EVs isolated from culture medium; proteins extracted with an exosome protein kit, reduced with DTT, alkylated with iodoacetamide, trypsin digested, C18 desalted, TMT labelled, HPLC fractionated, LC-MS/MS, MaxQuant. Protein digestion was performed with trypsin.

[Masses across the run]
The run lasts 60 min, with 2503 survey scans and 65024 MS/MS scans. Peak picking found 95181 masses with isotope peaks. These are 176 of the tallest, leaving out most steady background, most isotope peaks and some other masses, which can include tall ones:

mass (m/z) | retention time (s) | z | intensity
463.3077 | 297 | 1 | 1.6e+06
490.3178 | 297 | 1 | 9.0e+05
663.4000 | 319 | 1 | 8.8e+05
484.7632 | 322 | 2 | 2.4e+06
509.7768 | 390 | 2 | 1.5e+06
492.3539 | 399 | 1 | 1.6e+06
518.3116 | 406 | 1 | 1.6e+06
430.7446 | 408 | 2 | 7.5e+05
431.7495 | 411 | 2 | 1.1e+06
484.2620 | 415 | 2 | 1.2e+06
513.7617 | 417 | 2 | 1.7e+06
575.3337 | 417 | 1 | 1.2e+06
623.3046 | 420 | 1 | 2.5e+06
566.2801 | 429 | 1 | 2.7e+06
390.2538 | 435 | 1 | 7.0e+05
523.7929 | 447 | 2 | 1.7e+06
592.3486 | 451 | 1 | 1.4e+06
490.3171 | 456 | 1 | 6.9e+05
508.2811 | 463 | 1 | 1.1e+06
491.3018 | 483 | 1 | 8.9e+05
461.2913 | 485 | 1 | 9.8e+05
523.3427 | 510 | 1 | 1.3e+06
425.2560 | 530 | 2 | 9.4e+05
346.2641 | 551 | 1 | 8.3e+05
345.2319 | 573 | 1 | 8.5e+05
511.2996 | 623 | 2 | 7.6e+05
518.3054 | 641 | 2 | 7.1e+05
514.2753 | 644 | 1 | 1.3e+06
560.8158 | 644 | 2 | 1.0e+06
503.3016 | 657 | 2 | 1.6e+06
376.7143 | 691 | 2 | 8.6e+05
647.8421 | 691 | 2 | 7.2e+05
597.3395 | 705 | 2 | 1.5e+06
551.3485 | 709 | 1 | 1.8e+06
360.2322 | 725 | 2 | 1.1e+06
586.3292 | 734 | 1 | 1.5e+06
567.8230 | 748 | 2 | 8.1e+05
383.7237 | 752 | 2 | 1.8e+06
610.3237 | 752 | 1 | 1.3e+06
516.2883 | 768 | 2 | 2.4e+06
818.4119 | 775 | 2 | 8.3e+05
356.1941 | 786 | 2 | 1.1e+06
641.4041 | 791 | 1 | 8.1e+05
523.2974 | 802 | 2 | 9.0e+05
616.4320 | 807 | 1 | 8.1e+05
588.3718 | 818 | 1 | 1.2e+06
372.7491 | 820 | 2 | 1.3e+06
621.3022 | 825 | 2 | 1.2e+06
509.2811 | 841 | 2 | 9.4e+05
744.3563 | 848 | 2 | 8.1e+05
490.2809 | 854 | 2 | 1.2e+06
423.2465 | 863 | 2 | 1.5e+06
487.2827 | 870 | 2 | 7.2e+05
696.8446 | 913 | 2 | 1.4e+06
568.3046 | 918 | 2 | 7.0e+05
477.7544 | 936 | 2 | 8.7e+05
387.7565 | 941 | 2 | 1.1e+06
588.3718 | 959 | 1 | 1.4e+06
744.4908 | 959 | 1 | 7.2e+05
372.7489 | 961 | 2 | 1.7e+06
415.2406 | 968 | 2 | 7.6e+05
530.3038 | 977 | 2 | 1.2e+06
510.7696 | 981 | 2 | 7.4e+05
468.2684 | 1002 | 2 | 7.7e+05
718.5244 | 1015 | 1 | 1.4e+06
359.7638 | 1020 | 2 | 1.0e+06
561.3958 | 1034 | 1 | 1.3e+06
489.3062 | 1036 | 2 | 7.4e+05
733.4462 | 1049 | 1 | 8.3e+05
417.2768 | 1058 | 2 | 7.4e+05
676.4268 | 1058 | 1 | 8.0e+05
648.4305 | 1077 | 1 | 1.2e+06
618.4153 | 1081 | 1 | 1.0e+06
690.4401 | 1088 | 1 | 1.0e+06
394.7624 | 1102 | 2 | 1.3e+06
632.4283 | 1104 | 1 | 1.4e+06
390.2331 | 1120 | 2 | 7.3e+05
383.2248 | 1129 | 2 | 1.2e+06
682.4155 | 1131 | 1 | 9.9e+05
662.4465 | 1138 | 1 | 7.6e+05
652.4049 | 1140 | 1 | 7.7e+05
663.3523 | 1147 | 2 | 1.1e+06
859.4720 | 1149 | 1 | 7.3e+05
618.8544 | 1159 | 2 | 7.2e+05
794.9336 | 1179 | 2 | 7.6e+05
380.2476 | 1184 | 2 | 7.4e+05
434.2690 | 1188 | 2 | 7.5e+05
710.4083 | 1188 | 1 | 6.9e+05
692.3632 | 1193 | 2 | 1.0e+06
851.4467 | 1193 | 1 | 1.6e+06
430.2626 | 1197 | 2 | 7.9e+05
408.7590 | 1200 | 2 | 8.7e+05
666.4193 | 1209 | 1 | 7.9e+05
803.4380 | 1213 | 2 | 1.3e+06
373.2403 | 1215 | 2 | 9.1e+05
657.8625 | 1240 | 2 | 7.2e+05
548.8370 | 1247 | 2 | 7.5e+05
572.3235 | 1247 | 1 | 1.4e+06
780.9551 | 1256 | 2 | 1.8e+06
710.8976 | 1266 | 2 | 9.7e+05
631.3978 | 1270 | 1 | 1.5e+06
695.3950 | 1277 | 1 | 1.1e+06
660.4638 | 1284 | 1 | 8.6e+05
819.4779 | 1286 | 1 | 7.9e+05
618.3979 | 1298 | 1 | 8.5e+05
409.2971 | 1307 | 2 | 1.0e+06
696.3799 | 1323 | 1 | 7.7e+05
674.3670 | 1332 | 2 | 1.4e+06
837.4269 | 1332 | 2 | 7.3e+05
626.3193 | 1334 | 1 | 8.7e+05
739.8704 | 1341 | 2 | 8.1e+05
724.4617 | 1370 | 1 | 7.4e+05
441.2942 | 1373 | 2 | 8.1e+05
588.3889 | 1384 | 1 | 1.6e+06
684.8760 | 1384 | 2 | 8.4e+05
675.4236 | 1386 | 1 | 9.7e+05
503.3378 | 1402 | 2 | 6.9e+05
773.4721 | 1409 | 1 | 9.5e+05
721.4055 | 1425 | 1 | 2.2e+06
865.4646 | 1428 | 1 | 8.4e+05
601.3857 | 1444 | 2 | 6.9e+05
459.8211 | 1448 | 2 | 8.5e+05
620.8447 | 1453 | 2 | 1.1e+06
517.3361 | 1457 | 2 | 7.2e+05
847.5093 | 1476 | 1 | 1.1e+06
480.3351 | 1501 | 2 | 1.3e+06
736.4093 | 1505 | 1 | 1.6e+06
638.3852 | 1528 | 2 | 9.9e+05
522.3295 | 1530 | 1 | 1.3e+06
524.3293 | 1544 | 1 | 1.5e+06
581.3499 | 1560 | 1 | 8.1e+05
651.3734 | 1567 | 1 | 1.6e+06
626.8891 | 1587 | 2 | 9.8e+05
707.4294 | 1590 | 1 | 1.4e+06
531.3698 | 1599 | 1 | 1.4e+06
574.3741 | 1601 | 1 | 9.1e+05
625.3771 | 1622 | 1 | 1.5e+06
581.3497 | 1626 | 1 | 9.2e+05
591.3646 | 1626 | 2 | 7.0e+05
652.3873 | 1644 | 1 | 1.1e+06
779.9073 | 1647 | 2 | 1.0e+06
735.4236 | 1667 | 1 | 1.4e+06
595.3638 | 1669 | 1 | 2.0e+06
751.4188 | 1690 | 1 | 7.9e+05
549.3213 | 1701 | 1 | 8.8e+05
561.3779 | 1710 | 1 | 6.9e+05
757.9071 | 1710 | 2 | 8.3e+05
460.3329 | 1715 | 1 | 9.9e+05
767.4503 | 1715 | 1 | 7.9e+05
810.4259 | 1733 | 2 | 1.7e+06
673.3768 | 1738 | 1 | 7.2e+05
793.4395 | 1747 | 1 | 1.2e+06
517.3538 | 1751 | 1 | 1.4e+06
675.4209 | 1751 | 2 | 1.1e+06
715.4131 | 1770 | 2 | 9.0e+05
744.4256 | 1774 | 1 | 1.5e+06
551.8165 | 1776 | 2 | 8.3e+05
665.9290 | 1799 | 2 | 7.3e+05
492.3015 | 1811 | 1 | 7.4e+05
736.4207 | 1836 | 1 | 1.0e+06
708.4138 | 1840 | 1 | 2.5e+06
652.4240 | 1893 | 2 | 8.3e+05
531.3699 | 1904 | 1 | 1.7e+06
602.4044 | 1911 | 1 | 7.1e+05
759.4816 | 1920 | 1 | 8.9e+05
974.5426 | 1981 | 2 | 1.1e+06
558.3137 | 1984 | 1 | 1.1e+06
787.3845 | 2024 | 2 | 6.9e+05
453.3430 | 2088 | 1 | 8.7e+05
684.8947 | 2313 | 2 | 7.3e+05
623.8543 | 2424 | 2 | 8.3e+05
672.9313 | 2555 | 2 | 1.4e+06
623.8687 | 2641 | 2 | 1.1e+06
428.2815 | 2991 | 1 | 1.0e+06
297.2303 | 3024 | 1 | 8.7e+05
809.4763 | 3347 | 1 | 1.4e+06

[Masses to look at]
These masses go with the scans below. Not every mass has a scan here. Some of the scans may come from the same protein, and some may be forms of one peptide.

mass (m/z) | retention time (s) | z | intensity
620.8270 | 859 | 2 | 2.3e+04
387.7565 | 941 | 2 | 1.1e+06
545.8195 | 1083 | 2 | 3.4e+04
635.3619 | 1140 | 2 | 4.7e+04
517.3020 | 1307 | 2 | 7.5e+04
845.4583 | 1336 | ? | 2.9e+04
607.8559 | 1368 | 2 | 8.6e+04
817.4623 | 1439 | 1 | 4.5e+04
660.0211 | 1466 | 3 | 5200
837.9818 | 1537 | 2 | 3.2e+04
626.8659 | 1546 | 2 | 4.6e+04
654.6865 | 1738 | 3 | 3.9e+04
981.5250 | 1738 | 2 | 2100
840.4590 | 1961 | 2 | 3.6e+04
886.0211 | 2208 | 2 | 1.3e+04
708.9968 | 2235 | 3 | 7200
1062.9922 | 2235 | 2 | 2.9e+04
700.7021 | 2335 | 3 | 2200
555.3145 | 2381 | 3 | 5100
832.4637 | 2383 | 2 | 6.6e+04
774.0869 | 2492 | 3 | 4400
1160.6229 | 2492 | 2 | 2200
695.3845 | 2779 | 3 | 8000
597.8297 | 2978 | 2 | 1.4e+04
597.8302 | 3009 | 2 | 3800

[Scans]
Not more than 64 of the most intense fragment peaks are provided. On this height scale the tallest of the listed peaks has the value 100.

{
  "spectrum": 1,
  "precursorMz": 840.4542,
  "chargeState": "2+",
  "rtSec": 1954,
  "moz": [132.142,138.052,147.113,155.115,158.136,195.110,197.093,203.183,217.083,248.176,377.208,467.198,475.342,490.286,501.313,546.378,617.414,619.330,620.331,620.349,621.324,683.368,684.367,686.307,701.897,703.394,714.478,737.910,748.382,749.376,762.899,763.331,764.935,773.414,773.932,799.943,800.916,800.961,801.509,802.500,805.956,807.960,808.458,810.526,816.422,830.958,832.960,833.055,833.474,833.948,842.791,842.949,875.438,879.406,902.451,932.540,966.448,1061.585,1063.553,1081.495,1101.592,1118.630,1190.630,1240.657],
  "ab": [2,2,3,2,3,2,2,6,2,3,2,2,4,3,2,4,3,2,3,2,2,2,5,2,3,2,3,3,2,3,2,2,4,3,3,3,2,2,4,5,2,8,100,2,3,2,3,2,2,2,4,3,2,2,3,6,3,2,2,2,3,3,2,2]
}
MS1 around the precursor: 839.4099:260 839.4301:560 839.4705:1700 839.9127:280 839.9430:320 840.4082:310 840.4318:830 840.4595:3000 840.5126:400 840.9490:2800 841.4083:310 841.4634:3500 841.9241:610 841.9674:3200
Fragment assignments: 475.342 = y2 +VK[TMT6plex], 546.378 = y3 +A, 617.414 = y4 +A, 714.478 = y5 +P, 801.509 = y6 +S, 932.540 = y7 +M, 1061.585 = y8 +E, 1190.630 = y9 +E, 377.208 = b1 +[TMT6plex]-M[Oxidation], 490.286 = b2 +L, 619.330 = b3 +E, 748.382 = b4 +E, 879.406 = b5 +M, 966.448 = b6 +S, 902.451 = b6-CH4SO, 808.458 = precursor-CH4SO^2
Peptide matches: {"[TMT6plex]-M[Oxidation]LEEMSPAAVK[TMT6plex]": "99%"}
Protein: protein disulfide-isomerase (HaLaN_25898, A0A699ZX91, Haematococcus lacustris)

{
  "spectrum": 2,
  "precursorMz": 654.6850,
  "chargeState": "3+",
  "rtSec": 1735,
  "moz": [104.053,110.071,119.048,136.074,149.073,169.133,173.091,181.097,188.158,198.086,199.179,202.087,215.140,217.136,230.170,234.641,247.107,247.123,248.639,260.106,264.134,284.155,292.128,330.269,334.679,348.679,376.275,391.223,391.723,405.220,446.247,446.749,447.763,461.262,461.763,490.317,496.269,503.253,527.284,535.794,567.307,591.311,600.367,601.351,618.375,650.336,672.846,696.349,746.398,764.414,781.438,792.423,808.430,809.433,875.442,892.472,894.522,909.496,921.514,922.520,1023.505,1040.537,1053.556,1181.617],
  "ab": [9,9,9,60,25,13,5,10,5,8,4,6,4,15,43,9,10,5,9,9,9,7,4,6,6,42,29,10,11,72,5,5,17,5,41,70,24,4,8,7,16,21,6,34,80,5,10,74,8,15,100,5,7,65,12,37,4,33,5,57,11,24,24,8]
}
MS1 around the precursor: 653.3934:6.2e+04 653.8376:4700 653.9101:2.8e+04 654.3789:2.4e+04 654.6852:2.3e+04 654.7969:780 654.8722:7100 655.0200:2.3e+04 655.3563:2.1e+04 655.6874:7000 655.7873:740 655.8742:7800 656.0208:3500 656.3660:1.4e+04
Fragment assignments: 376.275 = y1 +K[TMT6plex], 490.317 = y2 +N, 618.375 = y3 +Q, 781.438 = y4 +Y, 391.223 = y4^2, 909.496 = y5 +Q, 1040.537 = y6 +M, 496.269 = b2 +[TMT6plex]-EH, 248.639 = b2^2, 567.307 = b3 +A, 284.155 = b3^2, 696.349 = b4 +E, 348.679 = b4^2, 809.433 = b5 +L, 405.220 = b5^2, 922.520 = b6 +L, 461.763 = b6^2, 1053.556 = b7 +M, 527.284 = b7^2, 1181.617 = b8 +Q, 591.311 = b8^2, 672.846 = b9^2 +Y, 600.367 = y3-H2O, 601.351 = y3-NH3, 764.414 = y4-NH3, 892.472 = y5-NH3, 1023.505 = y6-NH3, 894.522 = a6, 260.106 = int. MQ, 264.134 = int. QY-CO, 292.128 = int. QY, 104.053 = Imm-M, 110.071 = Imm-H, 136.074 = Imm-Y, 230.170 = whole tag, 391.723 = y4^2 13C
Peptide matches: {"[TMT6plex]-EHAELLMQYQNK[TMT6plex]": "98%"}
Protein: Ferritin (HaLaN_13617, A0A699Z3B0, Haematococcus lacustris)

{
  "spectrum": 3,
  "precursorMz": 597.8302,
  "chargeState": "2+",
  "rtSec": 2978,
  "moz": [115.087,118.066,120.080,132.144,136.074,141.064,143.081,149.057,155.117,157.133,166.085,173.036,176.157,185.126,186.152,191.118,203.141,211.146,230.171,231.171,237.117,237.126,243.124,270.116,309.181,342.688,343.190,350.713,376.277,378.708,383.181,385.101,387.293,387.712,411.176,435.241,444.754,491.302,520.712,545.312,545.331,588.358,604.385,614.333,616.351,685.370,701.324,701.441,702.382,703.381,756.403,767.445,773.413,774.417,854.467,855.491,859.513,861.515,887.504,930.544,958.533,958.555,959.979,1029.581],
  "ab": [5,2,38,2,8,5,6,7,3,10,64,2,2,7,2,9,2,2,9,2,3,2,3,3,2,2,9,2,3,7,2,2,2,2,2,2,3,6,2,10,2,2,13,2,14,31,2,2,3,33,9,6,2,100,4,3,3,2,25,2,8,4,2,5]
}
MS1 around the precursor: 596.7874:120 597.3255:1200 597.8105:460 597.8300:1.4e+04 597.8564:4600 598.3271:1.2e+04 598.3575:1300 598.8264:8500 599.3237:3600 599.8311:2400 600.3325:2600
Fragment assignments: 166.085 = y1 +F, 237.126 = y2 +A, 545.312 = b3 +[TMT6plex]-ISD, 616.351 = b4 +A, 703.381 = b5 +S, 774.417 = b6 +A, 887.504 = b7 +L, 958.533 = b8 +A, 1029.581 = b9 +A, 685.370 = b5-H2O, 756.403 = b6-H2O, 588.358 = a4, 859.513 = a7, 930.544 = a8, 115.087 = int. AA-CO, 143.081 = int. AA, 120.080 = Imm-F, 230.171 = whole tag
Peptide matches: {"[TMT6plex]-ISDASALAAF": "99%"}
Protein: protein disulfide-isomerase (HaLaN_25898, A0A699ZX91, Haematococcus lacustris)

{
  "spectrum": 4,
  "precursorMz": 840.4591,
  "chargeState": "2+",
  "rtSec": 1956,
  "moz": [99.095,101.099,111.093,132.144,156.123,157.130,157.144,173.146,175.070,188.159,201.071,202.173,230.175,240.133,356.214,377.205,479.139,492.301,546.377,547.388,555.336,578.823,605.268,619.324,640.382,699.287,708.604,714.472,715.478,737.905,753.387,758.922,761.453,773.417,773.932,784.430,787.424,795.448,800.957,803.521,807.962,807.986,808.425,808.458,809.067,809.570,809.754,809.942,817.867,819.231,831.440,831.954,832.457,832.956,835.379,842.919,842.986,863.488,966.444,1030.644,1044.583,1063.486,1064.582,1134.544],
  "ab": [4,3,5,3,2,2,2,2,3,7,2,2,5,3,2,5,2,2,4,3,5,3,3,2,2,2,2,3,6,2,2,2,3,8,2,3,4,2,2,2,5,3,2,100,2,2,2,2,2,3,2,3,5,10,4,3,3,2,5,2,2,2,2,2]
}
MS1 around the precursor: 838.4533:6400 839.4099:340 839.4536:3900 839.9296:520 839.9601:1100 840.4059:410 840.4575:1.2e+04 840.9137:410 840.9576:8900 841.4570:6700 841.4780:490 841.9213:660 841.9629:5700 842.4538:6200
Same precursor as scan 1 and at about the same time. Recurring here: scan 1's b1, b3, b6, y3 and y5.
Fragment assignments: 546.377 = y3 +AVK[TMT6plex], 714.472 = y5 +PA, 377.205 = b1 +[TMT6plex]-M[Oxidation], 619.324 = b3 +LE, 966.444 = b6 +EMS, 1063.486 = b7 +P, 1134.544 = b8 +A, 555.336 = b3-CH4SO, 808.458 = precursor-CH4SO^2, 831.440 = precursor-H2O^2, 831.954 = precursor-NH3^2
Peptide matches: {"[TMT6plex]-M[Oxidation]LEEMSPAAVK[TMT6plex]": "90%"}
Protein: protein disulfide-isomerase (HaLaN_25898, A0A699ZX91, Haematococcus lacustris)

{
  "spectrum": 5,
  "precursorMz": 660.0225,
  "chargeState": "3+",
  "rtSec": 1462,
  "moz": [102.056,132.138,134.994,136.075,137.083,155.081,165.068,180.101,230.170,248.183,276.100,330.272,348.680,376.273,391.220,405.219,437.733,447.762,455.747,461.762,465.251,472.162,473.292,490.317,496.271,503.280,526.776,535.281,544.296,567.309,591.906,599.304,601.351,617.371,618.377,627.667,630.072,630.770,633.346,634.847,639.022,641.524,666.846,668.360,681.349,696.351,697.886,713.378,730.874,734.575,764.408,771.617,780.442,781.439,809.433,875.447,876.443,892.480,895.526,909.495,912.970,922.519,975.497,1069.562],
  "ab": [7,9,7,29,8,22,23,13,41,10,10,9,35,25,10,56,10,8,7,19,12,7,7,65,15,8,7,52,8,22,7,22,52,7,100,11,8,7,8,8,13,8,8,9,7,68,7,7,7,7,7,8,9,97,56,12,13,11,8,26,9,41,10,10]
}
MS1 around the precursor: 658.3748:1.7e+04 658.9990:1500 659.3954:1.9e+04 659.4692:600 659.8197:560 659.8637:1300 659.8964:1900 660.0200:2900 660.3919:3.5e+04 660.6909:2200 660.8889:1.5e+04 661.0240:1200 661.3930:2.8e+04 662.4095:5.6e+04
Against scan 2, the neutral mass is about 16.01 Da heavier. Shared peaks include scan 2's b6, b6^2, y1, y2, y3, y4, y4^2 and y5. Shifted by that mass, divided by the ion's charge: that scan's b7 to 1069.562, b7^2 to 535.281, b8^2 to 599.304.
Fragment assignments: 376.273 = y1 +K[TMT6plex], 490.317 = y2 +N, 618.377 = y3 +Q, 781.439 = y4 +Y, 391.220 = y4^2, 909.495 = y5 +Q, 496.271 = b2 +[TMT6plex]-EH, 567.309 = b3 +A, 696.351 = b4 +E, 348.680 = b4^2, 809.433 = b5 +L, 405.219 = b5^2, 922.519 = b6 +L, 461.762 = b6^2, 1069.562 = b7 +M[Oxidation], 535.281 = b7^2, 599.304 = b8^2 +Q, 473.292 = y2-NH3, 601.351 = y3-NH3, 764.408 = y4-NH3, 892.480 = y5-NH3, 633.346 = y8-NH3^2, 668.360 = a4, 276.100 = int. M[Oxidation]Q, 102.056 = Imm-E, 136.075 = Imm-Y, 230.170 = whole tag
Peptide matches: {"[TMT6plex]-EHAELLM[Oxidation]QYQNK[TMT6plex]": "99%"}
Protein: Ferritin (HaLaN_13617, A0A699Z3B0, Haematococcus lacustris)

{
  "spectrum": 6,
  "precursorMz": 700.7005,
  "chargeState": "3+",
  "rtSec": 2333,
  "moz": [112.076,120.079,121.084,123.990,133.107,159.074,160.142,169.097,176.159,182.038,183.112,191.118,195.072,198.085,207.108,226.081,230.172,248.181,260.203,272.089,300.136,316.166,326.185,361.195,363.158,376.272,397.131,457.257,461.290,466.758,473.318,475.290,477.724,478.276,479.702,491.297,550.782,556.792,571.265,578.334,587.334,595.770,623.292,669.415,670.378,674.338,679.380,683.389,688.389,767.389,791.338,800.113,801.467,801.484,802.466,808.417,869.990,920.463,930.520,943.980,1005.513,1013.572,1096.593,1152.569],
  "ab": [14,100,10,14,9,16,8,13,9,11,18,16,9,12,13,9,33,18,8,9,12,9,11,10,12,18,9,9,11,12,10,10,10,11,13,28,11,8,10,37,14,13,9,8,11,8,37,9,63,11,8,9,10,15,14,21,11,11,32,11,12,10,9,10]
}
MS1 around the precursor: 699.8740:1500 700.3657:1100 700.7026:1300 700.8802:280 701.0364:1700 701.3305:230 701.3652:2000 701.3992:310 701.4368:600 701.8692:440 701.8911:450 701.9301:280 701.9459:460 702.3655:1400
Fragment assignments: 376.272 = y1 +K[TMT6plex], 491.297 = y2 +D, 578.334 = y3 +S, 679.380 = y4 +T, 808.417 = y5 +E, 587.334 = b3 +[TMT6plex]-M[Oxidation]PL, 688.389 = b4 +T, 801.467 = b5 +I, 930.520 = b6 +E, 1005.513 = y7-H2O, 1152.569 = y8-H2O, 670.378 = b4-H2O, 1013.572 = b7-CH4SO, 120.079 = Imm-F
Peptide matches: {"[TMT6plex]-M[Oxidation]PLTIEFSQETSDK[TMT6plex]": "99%"}
Protein: protein disulfide-isomerase (HaLaN_25898, A0A699ZX91, Haematococcus lacustris)

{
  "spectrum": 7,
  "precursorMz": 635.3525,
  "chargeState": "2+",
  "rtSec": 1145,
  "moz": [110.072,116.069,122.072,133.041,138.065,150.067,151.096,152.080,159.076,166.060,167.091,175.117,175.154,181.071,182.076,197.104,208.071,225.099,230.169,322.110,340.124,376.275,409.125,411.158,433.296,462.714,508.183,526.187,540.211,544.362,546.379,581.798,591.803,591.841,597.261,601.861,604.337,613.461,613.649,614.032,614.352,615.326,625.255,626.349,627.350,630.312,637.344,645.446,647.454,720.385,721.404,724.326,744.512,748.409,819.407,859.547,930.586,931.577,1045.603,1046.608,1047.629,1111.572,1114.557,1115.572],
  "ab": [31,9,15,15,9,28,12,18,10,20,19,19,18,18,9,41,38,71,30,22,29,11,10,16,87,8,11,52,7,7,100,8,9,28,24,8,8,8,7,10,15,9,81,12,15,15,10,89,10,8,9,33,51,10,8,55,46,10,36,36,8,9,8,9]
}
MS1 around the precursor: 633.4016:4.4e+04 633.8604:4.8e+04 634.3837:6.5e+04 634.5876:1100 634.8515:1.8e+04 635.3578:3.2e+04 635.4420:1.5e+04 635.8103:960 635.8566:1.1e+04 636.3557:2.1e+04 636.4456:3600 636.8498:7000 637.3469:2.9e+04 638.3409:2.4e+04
Fragment assignments: 376.275 = y1 +K[TMT6plex], 433.296 = y2 +G, 546.379 = y3 +L, 645.446 = y4 +V, 744.512 = y5 +V, 859.547 = y6 +D, 930.586 = y7 +A, 1045.603 = y8 +D, 591.841 = y9^2 +H, 225.099 = b2 +SH, 340.124 = b3 +D, 411.158 = b4 +A, 526.187 = b5 +D, 625.255 = b6 +V, 724.326 = b7 +V, 322.110 = b3-H2O, 508.183 = b5-H2O, 819.407 = b8-H2O, 197.104 = a2, 597.261 = a6, 626.349 = precursor-H2O^2, 110.072 = Imm-H, 230.169 = whole tag, 1046.608 = y8 13C
Peptide matches: {"SHDADVVLGK[TMT6plex]": "99%"}
Protein: protein disulfide-isomerase (HaLaN_25898, A0A699ZX91, Haematococcus lacustris)

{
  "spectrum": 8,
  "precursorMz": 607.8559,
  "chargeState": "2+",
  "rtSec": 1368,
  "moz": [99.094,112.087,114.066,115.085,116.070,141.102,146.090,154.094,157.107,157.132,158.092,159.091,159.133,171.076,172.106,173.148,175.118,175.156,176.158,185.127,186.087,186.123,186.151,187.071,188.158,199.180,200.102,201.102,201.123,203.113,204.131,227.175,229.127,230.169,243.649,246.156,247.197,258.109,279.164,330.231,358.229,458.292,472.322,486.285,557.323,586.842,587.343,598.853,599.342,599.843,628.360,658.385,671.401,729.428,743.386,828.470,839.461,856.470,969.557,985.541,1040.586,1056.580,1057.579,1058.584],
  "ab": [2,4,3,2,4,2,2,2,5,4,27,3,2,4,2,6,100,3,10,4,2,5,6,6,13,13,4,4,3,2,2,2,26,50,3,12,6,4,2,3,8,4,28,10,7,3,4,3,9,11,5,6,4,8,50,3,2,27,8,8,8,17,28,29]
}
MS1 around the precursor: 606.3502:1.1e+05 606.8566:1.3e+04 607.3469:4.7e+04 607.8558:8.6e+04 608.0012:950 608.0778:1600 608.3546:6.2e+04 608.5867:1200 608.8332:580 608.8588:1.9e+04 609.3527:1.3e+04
Fragment assignments: 175.118 = y1 +R, 246.156 = y2 +A, 472.322 = y4 +LI, 587.343 = y5 +D, 658.385 = y6 +A, 729.428 = y7 +A, 358.229 = b1 +[TMT6plex]-Q, 486.285 = b2 +Q, 557.323 = b3 +A, 628.360 = b4 +A, 743.386 = b5 +D, 856.470 = b6 +L, 969.557 = b7 +I, 1040.586 = b8 +A, 157.107 = y1-H2O, 158.092 = y1-NH3, 229.127 = y2-NH3, 330.231 = a1, 458.292 = a2, 828.470 = a6, 598.853 = precursor-H2O^2, 599.342 = precursor-NH3^2, 157.132 = int. IA-CO, 172.106 = int. QA-CO, 185.127 = int. IA, 187.071 = int. AD, 199.180 = int. LI-CO, 200.102 = int. QA, 227.175 = int. LI, 258.109 = int. AAD, 112.087 = Imm-R-NH3, 230.169 = whole tag, 599.843 = precursor-NH3^2 13C
Peptide matches: {"[TMT6plex]-QQAADLIAR": "99%"}
Protein: TOG domain-containing protein (HaLaN_06016, A0A699YKQ6, Haematococcus lacustris)

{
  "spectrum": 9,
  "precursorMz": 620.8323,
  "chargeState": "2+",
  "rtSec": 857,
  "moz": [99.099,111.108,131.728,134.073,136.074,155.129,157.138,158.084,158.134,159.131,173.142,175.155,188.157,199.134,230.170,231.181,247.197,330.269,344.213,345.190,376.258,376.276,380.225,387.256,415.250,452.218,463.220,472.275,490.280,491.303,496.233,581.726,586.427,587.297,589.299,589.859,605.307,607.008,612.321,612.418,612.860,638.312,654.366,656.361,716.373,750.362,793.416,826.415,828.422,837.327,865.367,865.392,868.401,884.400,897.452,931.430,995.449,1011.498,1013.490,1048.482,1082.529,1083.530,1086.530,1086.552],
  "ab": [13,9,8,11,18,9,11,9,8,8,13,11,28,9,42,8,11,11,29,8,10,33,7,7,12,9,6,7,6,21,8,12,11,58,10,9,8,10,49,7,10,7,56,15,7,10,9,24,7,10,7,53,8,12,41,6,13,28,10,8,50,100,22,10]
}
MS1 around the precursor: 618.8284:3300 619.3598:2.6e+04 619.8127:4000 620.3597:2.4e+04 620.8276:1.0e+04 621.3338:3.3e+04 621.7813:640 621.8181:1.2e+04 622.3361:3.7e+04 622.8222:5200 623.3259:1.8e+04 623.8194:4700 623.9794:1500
Fragment assignments: 376.276 = y1 +K[TMT6plex], 491.303 = y2 +D, 654.366 = y3 +Y, 826.415 = y5 +GD, 897.452 = y6 +A, 344.213 = b1 +[TMT6plex]-N, 415.250 = b2 +A, 472.275 = b3 +G, 587.297 = b4 +D, 750.362 = b5 +Y, 865.392 = b6 +D, 387.256 = a2, 612.321 = precursor-NH3^2, 136.074 = Imm-Y, 230.170 = whole tag
Peptide matches: {"[TMT6plex]-NAGDYDK[TMT6plex]": "98%"}
Protein: Alpha-1,4 glucan phosphorylase (HaLaN_16242, A0A699Z9L1, Haematococcus lacustris)

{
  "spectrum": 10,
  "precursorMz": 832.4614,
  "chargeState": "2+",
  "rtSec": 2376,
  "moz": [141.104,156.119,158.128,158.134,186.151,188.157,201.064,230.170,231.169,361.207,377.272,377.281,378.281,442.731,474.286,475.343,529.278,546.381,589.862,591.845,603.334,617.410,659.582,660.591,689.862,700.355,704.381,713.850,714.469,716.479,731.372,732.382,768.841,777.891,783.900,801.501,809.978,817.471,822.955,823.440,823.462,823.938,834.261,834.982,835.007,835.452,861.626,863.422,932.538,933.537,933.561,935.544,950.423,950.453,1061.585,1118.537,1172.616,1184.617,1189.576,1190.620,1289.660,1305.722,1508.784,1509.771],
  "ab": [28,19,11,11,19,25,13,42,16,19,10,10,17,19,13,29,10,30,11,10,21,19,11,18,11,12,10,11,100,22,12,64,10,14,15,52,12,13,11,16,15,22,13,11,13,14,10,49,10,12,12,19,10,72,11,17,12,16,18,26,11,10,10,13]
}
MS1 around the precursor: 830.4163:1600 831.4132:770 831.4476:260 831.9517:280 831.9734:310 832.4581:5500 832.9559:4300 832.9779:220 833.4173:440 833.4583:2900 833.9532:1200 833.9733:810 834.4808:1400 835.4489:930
Against scan 1, this peptide measures about 15.99 Da lighter. The peaks in common include that scan's y2, y3, y4, y5, y6, y7, y8 and y9. Moved by the same mass: that scan's b3 to 603.334, b4 to 732.382, b5 to 863.422, b6 to 950.453.
Fragment assignments: 475.343 = y2 +VK[TMT6plex], 546.381 = y3 +A, 617.410 = y4 +A, 714.469 = y5 +P, 801.501 = y6 +S, 932.538 = y7 +M, 1061.585 = y8 +E, 1190.620 = y9 +E, 361.207 = b1 +[TMT6plex]-M, 474.286 = b2 +L, 603.334 = b3 +E, 732.382 = b4 +E, 863.422 = b5 +M, 950.453 = b6 +S, 1118.537 = b8 +PA, 1189.576 = b9 +A, 1172.616 = y9-H2O, 704.381 = a4, 823.462 = precursor-H2O^2, 823.938 = precursor-NH3^2, 230.170 = whole tag
Peptide matches: {"[TMT6plex]-MLEEMSPAAVK[TMT6plex]": "99%"}
Protein: protein disulfide-isomerase (HaLaN_25898, A0A699ZX91, Haematococcus lacustris)

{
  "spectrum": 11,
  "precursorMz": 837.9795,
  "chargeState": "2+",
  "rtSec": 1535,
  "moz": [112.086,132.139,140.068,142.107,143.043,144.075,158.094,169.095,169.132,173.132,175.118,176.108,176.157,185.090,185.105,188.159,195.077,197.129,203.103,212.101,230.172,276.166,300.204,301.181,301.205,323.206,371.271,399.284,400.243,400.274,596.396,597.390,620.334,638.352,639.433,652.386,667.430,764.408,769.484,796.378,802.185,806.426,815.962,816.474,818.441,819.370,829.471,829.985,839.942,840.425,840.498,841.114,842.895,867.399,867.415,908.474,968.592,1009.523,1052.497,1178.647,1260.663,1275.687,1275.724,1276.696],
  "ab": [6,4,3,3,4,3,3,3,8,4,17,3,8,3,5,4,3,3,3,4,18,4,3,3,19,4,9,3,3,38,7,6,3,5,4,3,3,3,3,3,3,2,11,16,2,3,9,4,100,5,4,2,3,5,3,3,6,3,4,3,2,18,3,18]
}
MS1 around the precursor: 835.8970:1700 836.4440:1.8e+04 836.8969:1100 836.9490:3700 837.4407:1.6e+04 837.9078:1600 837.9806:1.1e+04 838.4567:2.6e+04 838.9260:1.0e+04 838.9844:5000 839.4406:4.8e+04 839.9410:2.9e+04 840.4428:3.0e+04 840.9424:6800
Fragment assignments: 175.118 = y1 +R, 276.166 = y2 +T, 806.426 = y7, 1178.647 = y11, 1275.687 = y12 +P, 638.352 = y12^2, 301.205 = b1 +[TMT6plex]-A, 400.274 = b2 +V, 596.396 = b4 +PV, 667.430 = b5 +A, 968.592 = b8 +TTV, 158.094 = y1-NH3, 639.433 = a5, 829.471 = precursor-NH3^2, 112.086 = Imm-R-NH3, 1276.696 = y12 13C
Peptide matches: {"[TMT6plex]-AVPVATTVQTTTTR": "99%"}
Protein: Uncharacterized protein (HaLaN_25584, A0A6A0A4I6, Haematococcus lacustris)

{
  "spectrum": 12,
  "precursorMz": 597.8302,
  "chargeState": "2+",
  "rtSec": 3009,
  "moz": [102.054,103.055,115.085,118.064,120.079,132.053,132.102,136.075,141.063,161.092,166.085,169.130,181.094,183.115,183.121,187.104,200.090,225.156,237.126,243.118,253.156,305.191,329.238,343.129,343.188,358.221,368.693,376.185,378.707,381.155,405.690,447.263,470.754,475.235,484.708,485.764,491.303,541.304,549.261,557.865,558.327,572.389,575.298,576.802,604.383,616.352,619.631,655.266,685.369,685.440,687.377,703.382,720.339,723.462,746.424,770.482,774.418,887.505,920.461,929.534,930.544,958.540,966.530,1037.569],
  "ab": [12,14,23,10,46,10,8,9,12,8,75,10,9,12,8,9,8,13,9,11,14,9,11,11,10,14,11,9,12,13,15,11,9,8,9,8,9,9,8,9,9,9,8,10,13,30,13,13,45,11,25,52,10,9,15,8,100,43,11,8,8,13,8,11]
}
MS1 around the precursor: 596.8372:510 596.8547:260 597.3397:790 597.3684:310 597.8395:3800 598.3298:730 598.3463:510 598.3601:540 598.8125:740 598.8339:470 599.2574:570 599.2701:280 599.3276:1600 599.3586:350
The same precursor as scan 3. Shared peaks include that scan's b4, b5, b6, b7, b8, y1 and y2.
Fragment assignments: 166.085 = y1 +F, 237.126 = y2 +A, 616.352 = b4, 703.382 = b5 +S, 774.418 = b6 +A, 887.505 = b7 +L, 958.540 = b8 +A, 685.369 = b5-H2O, 746.424 = a6, 930.544 = a8, 120.079 = Imm-F
Peptide matches: {"[TMT6plex]-ISDASALAAF": "99%"}
Protein: protein disulfide-isomerase (HaLaN_25898, A0A699ZX91, Haematococcus lacustris)

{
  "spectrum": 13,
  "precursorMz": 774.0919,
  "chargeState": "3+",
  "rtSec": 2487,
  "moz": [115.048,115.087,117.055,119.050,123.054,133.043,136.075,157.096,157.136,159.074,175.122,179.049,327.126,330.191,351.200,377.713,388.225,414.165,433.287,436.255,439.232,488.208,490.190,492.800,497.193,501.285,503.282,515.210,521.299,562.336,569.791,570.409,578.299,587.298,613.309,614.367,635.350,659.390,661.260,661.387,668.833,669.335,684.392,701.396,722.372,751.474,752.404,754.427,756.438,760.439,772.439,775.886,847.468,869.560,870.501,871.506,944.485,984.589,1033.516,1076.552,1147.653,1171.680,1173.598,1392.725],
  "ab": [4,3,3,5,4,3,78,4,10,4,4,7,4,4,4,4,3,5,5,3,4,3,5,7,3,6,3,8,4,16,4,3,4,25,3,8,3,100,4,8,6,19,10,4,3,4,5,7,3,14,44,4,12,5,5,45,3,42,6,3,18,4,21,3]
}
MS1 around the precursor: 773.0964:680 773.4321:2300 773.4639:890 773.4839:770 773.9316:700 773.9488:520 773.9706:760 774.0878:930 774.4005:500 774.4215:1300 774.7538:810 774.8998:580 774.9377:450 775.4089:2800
Fragment assignments: 562.336 = y3 +EGK[TMT6plex], 659.390 = y4 +P, 760.439 = y5 +T, 847.468 = y6 +S, 1173.598 = y9 +PND, 587.298 = y9^2, 668.833 = y10^2 +Y, 501.285 = b3 +[TMT6plex]-AEA, 614.367 = b4 +I, 701.396 = b5 +S, 772.439 = b6 +A, 871.506 = b7 +V, 984.589 = b8 +L, 1147.653 = b9 +Y, 944.485 = y7-H2O, 578.299 = y9-H2O^2, 754.427 = b6-H2O, 490.190 = int. YPND, 515.210 = int. PNDST, 136.075 = Imm-Y
Peptide matches: {"[TMT6plex]-AEAISAVLYPNDSTPEGK[TMT6plex]": "90%"}
Protein: Alpha-1,4 glucan phosphorylase (HaLaN_16242, A0A699Z9L1, Haematococcus lacustris)

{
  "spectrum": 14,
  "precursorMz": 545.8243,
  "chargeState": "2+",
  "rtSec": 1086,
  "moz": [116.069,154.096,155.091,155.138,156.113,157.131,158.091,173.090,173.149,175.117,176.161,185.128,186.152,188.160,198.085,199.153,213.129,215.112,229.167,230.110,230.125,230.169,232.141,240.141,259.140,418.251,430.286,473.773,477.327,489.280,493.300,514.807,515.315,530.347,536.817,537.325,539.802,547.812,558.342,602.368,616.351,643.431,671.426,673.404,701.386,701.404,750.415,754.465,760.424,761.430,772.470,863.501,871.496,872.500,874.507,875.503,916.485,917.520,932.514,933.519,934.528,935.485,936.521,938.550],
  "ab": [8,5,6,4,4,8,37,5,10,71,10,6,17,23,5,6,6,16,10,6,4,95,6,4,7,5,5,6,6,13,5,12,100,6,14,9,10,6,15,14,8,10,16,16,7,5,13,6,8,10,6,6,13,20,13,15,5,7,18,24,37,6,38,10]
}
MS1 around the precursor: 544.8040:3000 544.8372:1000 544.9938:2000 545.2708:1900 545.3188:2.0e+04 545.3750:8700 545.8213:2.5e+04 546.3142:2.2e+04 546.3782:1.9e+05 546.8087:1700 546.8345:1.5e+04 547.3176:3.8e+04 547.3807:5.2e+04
Fragment assignments: 175.117 = y1 +R, 232.141 = y2 +G, 760.424 = y8, 418.251 = b2 +[TMT6plex]-TS, 489.280 = b3 +A, 602.368 = b4 +L, 673.404 = b5 +A, 772.470 = b6 +V, 158.091 = y1-NH3, 215.112 = y2-NH3, 754.465 = b6-H2O, 536.817 = precursor-H2O^2, 230.169 = whole tag
Peptide matches: {"[TMT6plex]-TSALAVSGR": "99%"}
Protein: FACT complex subunit SSRP1 (HaLaN_03943, A0A699YHG2, Haematococcus lacustris)

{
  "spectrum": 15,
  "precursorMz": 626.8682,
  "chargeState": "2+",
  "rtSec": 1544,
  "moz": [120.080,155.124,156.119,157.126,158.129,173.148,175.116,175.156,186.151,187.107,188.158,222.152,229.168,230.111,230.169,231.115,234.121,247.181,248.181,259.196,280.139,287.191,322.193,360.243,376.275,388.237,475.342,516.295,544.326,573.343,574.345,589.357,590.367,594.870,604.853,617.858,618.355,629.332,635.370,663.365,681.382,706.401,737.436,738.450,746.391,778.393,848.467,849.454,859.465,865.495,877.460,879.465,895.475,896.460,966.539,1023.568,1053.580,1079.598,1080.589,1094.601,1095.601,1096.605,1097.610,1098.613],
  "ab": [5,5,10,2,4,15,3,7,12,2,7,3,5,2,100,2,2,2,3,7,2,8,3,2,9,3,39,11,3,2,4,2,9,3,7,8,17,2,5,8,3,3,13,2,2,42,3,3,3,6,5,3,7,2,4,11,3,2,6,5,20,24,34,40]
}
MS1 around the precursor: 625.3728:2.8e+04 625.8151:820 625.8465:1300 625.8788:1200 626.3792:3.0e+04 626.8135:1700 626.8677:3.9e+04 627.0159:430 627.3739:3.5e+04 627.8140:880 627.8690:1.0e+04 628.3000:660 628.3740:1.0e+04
Fragment assignments: 376.275 = y1 +K[TMT6plex], 475.342 = y2 +V, 590.367 = y3 +D, 737.436 = y4 +F, 865.495 = y5 +Q, 966.539 = y6 +T, 287.191 = b1 +[TMT6plex]-G, 388.237 = b2 +T, 516.295 = b3 +Q, 663.365 = b4 +F, 778.393 = b5 +D, 877.460 = b6 +V, 573.343 = y3-NH3, 848.467 = y5-NH3, 259.196 = a1, 360.243 = a2, 635.370 = a4, 617.858 = precursor-H2O^2, 618.355 = precursor-NH3^2, 120.080 = Imm-F, 230.169 = whole tag
Peptide matches: {"[TMT6plex]-GTQFDVK[TMT6plex]": "99%"}
Protein: protein disulfide-isomerase (HaLaN_25898, A0A699ZX91, Haematococcus lacustris)

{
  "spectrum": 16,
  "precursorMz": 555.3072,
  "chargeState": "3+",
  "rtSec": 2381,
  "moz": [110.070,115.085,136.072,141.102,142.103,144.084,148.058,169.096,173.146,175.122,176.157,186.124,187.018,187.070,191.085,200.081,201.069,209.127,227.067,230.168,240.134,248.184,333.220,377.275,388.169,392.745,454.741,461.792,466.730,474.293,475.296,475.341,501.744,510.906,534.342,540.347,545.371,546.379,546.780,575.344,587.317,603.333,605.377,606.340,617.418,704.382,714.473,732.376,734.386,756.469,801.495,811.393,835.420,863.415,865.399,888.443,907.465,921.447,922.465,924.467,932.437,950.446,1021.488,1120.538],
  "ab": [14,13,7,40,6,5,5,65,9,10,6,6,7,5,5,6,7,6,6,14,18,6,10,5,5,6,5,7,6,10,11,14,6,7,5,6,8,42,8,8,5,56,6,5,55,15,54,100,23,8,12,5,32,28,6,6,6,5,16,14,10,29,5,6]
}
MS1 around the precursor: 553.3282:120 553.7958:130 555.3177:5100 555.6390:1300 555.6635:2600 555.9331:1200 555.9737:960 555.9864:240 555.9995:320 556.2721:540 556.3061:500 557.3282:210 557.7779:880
The same neutral mass as scan 10, in a different charge state and at about the same time. Recurring here: that scan's b4, b5, b6, y2, y3, y4, y5 and y6.
Fragment assignments: 475.341 = y2 +VK[TMT6plex], 546.379 = y3 +A, 617.418 = y4 +A, 714.473 = y5 +P, 801.495 = y6 +S, 474.293 = b2 +[TMT6plex]-ML, 603.333 = b3 +E, 732.376 = b4 +E, 863.415 = b5 +M, 950.446 = b6 +S, 932.437 = b6-H2O, 575.344 = a3, 704.382 = a4, 835.420 = a5, 141.102 = int. PA-CO, 169.096 = int. PA, 240.134 = int. PAA, 230.168 = whole tag, 142.103 = int. PA-CO 13C
Peptide matches: {"[TMT6plex]-MLEEMSPAAVK[TMT6plex]": "99%"}
Protein: protein disulfide-isomerase (HaLaN_25898, A0A699ZX91, Haematococcus lacustris)

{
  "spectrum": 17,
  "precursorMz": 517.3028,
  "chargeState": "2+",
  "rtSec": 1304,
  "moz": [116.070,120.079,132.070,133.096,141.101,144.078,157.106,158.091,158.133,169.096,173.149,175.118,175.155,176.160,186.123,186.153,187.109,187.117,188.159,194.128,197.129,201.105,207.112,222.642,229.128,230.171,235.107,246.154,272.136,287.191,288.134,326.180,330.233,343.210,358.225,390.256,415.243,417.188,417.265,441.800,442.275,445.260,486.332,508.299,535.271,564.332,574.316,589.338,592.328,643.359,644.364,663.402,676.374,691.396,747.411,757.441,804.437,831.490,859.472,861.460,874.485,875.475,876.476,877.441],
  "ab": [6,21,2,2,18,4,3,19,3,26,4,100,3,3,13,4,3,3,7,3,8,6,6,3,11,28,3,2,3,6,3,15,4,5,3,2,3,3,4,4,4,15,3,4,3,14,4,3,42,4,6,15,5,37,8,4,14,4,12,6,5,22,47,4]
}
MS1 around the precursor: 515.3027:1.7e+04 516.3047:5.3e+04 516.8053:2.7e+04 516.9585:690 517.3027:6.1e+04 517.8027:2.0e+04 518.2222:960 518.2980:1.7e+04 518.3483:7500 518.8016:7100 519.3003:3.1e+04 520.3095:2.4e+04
Fragment assignments: 175.118 = y1 +R, 246.154 = y2 +A, 343.210 = y3 +P, 442.275 = y4 +V, 589.338 = y5 +F, 676.374 = y6 +S, 747.411 = y7 +A, 287.191 = b1 +[TMT6plex]-G, 358.225 = b2 +A, 445.260 = b3 +S, 592.328 = b4 +F, 691.396 = b5 +V, 859.472 = b7 +PA, 157.106 = y1-H2O, 158.091 = y1-NH3, 229.128 = y2-NH3, 326.180 = y3-NH3, 574.316 = b4-H2O, 330.233 = a2, 417.265 = a3, 564.332 = a4, 663.402 = a5, 831.490 = a7, 508.299 = precursor-H2O^2, 141.101 = int. PA-CO, 169.096 = int. PA, 197.129 = int. VP, 207.112 = int. SF-CO, 235.107 = int. SF, 120.079 = Imm-F, 230.171 = whole tag
Peptide matches: {"[TMT6plex]-GASFVPAR": "99%"}
Protein: TOG domain-containing protein (HaLaN_06016, A0A699YKQ6, Haematococcus lacustris)

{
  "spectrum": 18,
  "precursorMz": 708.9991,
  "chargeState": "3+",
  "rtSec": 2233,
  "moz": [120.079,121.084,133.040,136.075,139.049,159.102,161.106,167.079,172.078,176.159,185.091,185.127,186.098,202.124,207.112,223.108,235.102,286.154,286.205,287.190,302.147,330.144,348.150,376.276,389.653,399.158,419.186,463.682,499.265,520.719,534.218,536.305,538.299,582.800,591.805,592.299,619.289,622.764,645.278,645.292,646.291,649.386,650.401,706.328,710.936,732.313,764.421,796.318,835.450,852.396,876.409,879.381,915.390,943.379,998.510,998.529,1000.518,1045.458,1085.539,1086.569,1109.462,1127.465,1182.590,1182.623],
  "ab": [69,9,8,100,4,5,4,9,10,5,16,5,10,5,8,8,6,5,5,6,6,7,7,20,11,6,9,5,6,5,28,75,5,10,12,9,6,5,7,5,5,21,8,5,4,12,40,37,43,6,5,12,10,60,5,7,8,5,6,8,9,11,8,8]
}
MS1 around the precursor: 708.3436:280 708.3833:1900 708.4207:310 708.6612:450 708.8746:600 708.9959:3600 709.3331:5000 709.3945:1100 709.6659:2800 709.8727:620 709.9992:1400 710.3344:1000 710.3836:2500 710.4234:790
Fragment assignments: 376.276 = y1 +K[TMT6plex], 536.305 = y2 +C[Carbamidomethyl], 649.386 = y3 +L, 764.421 = y4 +D, 835.450 = y5 +A, 998.510 = y6 +Y, 1085.539 = y7 +S, 1182.590 = y8 +P, 591.805 = y8^2, 287.190 = b1 +[TMT6plex]-G, 796.318 = b5, 943.379 = b6 +F, 1127.465 = b8 +PS, 582.800 = y8-H2O^2, 732.313 = b5-CH4SO, 879.381 = b6-CH4SO, 1109.462 = b8-H2O, 915.390 = a6, 167.079 = int. PS-H2O, 185.091 = int. PS, 534.218 = int. PSYAD, 120.079 = Imm-F, 136.075 = Imm-Y, 121.084 = Imm-F 13C
Peptide matches: {"[TMT6plex]-GM[Oxidation]C[Carbamidomethyl]DSFPSYADLC[Carbamidomethyl]K[TMT6plex]": "99%"}
Protein: Sulfated glycoprotein 1 (HaLaN_16822, A0A699ZLW3, Haematococcus lacustris)

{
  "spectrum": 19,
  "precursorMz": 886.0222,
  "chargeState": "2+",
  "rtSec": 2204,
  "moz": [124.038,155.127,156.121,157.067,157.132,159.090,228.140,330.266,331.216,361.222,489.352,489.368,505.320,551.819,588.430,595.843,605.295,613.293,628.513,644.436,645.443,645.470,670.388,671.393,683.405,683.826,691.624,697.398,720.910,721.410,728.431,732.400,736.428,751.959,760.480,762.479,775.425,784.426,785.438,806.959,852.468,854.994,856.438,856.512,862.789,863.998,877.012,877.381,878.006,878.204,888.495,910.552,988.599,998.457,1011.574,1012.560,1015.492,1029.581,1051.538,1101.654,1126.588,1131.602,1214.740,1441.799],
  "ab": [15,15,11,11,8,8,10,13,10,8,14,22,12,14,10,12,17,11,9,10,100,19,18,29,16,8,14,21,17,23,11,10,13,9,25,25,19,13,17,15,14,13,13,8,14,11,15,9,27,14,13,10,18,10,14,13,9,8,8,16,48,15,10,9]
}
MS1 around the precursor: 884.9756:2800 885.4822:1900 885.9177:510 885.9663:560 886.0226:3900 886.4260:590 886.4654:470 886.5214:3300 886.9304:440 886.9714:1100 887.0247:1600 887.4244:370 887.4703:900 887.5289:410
Fragment assignments: 489.352 = y2 +LK[TMT6plex], 588.430 = y3 +V, 645.443 = y4 +G, 760.480 = y5 +N[Deamidated], 1101.654 = y8 +NVQ, 1214.740 = y9 +L, 720.910 = y11^2 +PE, 331.216 = b1 +[TMT6plex]-T, 670.388 = b4 +PEL, 784.426 = b5 +N, 1011.574 = b7 +VQ, 1126.588 = b8 +N[Deamidated], 877.012 = precursor-H2O^2, 721.410 = y11^2 13C
Peptide matches: {"[TMT6plex]-TPELNVQN[Deamidated]GVLK[TMT6plex]": "99%"}
Protein: TOG domain-containing protein (HaLaN_06016, A0A699YKQ6, Haematococcus lacustris)

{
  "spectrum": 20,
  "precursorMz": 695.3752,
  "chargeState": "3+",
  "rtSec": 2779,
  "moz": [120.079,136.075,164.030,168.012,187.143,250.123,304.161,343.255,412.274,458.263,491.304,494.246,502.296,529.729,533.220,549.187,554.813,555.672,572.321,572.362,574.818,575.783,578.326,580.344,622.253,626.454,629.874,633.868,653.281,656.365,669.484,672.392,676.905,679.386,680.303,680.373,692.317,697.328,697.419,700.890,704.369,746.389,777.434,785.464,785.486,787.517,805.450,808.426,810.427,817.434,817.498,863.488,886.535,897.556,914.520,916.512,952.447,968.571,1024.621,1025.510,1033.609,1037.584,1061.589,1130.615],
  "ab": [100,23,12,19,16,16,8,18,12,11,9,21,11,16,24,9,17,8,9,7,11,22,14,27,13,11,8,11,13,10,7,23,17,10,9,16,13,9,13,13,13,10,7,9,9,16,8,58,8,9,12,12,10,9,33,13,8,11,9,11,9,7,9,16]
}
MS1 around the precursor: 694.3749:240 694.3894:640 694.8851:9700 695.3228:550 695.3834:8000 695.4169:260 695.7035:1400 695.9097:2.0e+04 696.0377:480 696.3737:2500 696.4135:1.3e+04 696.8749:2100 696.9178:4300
Compared with scan 6, this peptide measures about 15.98 Da lighter. Recurring here: scan 6's y2, y3, y4 and y5. Shifted by that mass: scan 6's b5 to 785.486.
Fragment assignments: 491.304 = y2 +DK[TMT6plex], 578.326 = y3 +S, 679.386 = y4 +T, 808.426 = y5 +E, 458.263 = b2 +[TMT6plex]-MP, 672.392 = b4 +LT, 785.486 = b5 +I, 914.520 = b6 +E, 1061.589 = b7 +F, 1130.615 = b8-H2O, 120.079 = Imm-F
Peptide matches: {"[TMT6plex]-MPLTIEFSQETSDK[TMT6plex]": "90%"}
Protein: protein disulfide-isomerase (HaLaN_25898, A0A699ZX91, Haematococcus lacustris)

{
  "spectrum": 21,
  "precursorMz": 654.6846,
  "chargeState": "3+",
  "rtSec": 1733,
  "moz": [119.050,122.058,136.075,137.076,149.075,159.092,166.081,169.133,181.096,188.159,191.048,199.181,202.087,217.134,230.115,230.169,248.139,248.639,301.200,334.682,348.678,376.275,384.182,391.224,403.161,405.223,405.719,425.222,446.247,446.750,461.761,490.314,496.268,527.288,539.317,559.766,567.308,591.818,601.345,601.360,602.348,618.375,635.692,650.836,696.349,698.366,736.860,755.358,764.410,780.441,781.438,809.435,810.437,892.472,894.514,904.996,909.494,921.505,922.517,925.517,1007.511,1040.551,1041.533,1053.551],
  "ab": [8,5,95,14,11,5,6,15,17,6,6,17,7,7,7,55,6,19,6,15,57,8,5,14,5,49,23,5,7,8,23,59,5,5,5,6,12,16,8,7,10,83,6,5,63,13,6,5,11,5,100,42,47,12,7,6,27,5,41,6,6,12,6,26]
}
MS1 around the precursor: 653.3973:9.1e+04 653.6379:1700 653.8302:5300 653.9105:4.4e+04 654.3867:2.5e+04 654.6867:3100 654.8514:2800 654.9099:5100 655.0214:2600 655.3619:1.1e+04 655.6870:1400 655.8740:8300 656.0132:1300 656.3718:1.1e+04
Same precursor as scan 2 and at about the same time. The peaks in common include scan 2's b7^2, y1, y2, y3, y4, y4^2, y5 and y6.
Fragment assignments: 376.275 = y1 +K[TMT6plex], 490.314 = y2 +N, 618.375 = y3 +Q, 781.438 = y4 +Y, 391.224 = y4^2, 909.494 = y5 +Q, 1040.551 = y6 +M, 698.366 = y9^2 +ELL, 496.268 = b2 +[TMT6plex]-EH, 248.639 = b2^2, 567.308 = b3 +A, 696.349 = b4 +E, 348.678 = b4^2, 809.435 = b5 +L, 405.223 = b5^2, 922.517 = b6 +L, 461.761 = b6^2, 1053.551 = b7 +M, 527.288 = b7^2, 736.860 = b10^2 +QYQ, 601.345 = y3-NH3, 764.410 = y4-NH3, 892.472 = y5-NH3, 539.317 = a3, 136.075 = Imm-Y, 230.169 = whole tag, 137.076 = Imm-Y 13C
Peptide matches: {"[TMT6plex]-EHAELLMQYQNK[TMT6plex]": "99%"}
Protein: Ferritin (HaLaN_13617, A0A699Z3B0, Haematococcus lacustris)

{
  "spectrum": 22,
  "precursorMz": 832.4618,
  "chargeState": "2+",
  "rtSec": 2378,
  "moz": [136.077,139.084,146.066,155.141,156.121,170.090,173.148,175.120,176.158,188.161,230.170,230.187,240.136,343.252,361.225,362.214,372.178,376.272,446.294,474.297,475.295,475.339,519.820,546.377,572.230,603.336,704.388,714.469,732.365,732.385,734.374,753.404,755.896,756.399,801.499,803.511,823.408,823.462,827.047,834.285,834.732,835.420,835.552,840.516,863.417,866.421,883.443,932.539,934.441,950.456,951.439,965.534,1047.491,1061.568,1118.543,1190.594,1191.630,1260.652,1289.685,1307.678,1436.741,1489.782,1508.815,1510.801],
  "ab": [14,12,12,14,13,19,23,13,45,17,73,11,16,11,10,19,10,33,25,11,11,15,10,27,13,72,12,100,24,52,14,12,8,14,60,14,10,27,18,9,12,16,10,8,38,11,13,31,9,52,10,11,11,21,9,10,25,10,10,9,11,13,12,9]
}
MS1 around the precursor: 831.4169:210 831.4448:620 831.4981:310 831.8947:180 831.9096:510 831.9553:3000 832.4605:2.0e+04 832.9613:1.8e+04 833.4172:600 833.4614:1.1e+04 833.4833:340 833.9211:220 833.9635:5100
The same precursor as scan 10 and at about the same time. Shared peaks include that scan's b6, b8, y2, y3, y5, y6, y7 and y8.
Fragment assignments: 376.272 = y1 +K[TMT6plex], 475.339 = y2 +V, 546.377 = y3 +A, 714.469 = y5 +PA, 801.499 = y6 +S, 932.539 = y7 +M, 1061.568 = y8 +E, 474.297 = b2 +[TMT6plex]-ML, 603.336 = b3 +E, 732.385 = b4 +E, 863.417 = b5 +M, 950.456 = b6 +S, 1047.491 = b7 +P, 1118.543 = b8 +A, 446.294 = a2, 835.420 = a5, 823.462 = precursor-H2O^2, 230.170 = whole tag
Peptide matches: {"[TMT6plex]-MLEEMSPAAVK[TMT6plex]": "99%"}
Protein: protein disulfide-isomerase (HaLaN_25898, A0A699ZX91, Haematococcus lacustris)

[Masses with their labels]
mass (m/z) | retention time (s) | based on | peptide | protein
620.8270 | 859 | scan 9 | [TMT6plex]-NAGDYDK[TMT6plex] | Alpha-1,4 glucan phosphorylase (A0A699Z9L1)
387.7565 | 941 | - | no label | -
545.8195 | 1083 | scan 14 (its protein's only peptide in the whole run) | [TMT6plex]-TSALAVSGR | FACT complex subunit SSRP1 (A0A699YHG2) (rests on one peptide)
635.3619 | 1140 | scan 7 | SHDADVVLGK[TMT6plex] | protein disulfide-isomerase (A0A699ZX91)
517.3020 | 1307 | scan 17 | [TMT6plex]-GASFVPAR | TOG domain-containing protein (A0A699YKQ6)
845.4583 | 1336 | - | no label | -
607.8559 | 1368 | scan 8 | [TMT6plex]-QQAADLIAR | TOG domain-containing protein (A0A699YKQ6)
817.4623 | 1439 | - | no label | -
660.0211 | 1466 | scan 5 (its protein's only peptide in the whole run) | [TMT6plex]-EHAELLM[Oxidation]QYQNK[TMT6plex] | Ferritin (A0A699Z3B0) (rests on one peptide)
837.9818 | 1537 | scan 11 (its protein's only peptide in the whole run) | [TMT6plex]-AVPVATTVQTTTTR | Uncharacterized protein (A0A6A0A4I6) (rests on one peptide)
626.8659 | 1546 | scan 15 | [TMT6plex]-GTQFDVK[TMT6plex] | protein disulfide-isomerase (A0A699ZX91)
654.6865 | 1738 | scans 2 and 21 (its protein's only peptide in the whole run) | [TMT6plex]-EHAELLMQYQNK[TMT6plex] | Ferritin (A0A699Z3B0) (rests on one peptide)
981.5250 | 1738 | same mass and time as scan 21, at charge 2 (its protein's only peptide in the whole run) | [TMT6plex]-EHAELLMQYQNK[TMT6plex] | Ferritin (A0A699Z3B0) (rests on one peptide)
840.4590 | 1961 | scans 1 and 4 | [TMT6plex]-M[Oxidation]LEEMSPAAVK[TMT6plex] | protein disulfide-isomerase (A0A699ZX91)
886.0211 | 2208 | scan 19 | [TMT6plex]-TPELNVQN[Deamidated]GVLK[TMT6plex] | TOG domain-containing protein (A0A699YKQ6)
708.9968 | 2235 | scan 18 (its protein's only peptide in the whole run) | [TMT6plex]-GM[Oxidation]C[Carbamidomethyl]DSFPSYADLC[Carbamidomethyl]K[TMT6plex] | Sulfated glycoprotein 1 (A0A699ZLW3) (rests on one peptide)
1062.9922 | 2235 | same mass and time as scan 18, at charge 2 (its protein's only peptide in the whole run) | [TMT6plex]-GM[Oxidation]C[Carbamidomethyl]DSFPSYADLC[Carbamidomethyl]K[TMT6plex] | Sulfated glycoprotein 1 (A0A699ZLW3) (rests on one peptide)
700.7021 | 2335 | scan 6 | [TMT6plex]-M[Oxidation]PLTIEFSQETSDK[TMT6plex] | protein disulfide-isomerase (A0A699ZX91)
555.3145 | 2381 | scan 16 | [TMT6plex]-MLEEMSPAAVK[TMT6plex] | protein disulfide-isomerase (A0A699ZX91)
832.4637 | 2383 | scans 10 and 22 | [TMT6plex]-MLEEMSPAAVK[TMT6plex] | protein disulfide-isomerase (A0A699ZX91)
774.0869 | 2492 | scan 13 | [TMT6plex]-AEAISAVLYPNDSTPEGK[TMT6plex] | Alpha-1,4 glucan phosphorylase (A0A699Z9L1)
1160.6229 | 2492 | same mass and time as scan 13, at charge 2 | [TMT6plex]-AEAISAVLYPNDSTPEGK[TMT6plex] | Alpha-1,4 glucan phosphorylase (A0A699Z9L1)
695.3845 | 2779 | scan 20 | [TMT6plex]-MPLTIEFSQETSDK[TMT6plex] | protein disulfide-isomerase (A0A699ZX91)
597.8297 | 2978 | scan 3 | [TMT6plex]-ISDASALAAF | protein disulfide-isomerase (A0A699ZX91)
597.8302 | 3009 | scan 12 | [TMT6plex]-ISDASALAAF | protein disulfide-isomerase (A0A699ZX91)

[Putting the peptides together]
- Scans 1, 3, 4, 6, 7, 10, 12, 15, 16, 20 and 22: 5 peptides of protein disulfide-isomerase (HaLaN_25898, A0A699ZX91, Haematococcus lacustris). These scans cover residues 17-26, 36-42, 165-174, 180-193 and 275-285 of its 438 residues.
- Scans 8, 17 and 19: 3 peptides of TOG domain-containing protein (HaLaN_06016, A0A699YKQ6, Haematococcus lacustris). These scans cover residues 381-389, 478-485 and 570-581 of its 725 residues.
- Scans 9 and 13: 2 peptides of Alpha-1,4 glucan phosphorylase (HaLaN_16242, A0A699Z9L1, Haematococcus lacustris). These scans cover residues 300-306 and 314-331 of its 516 residues.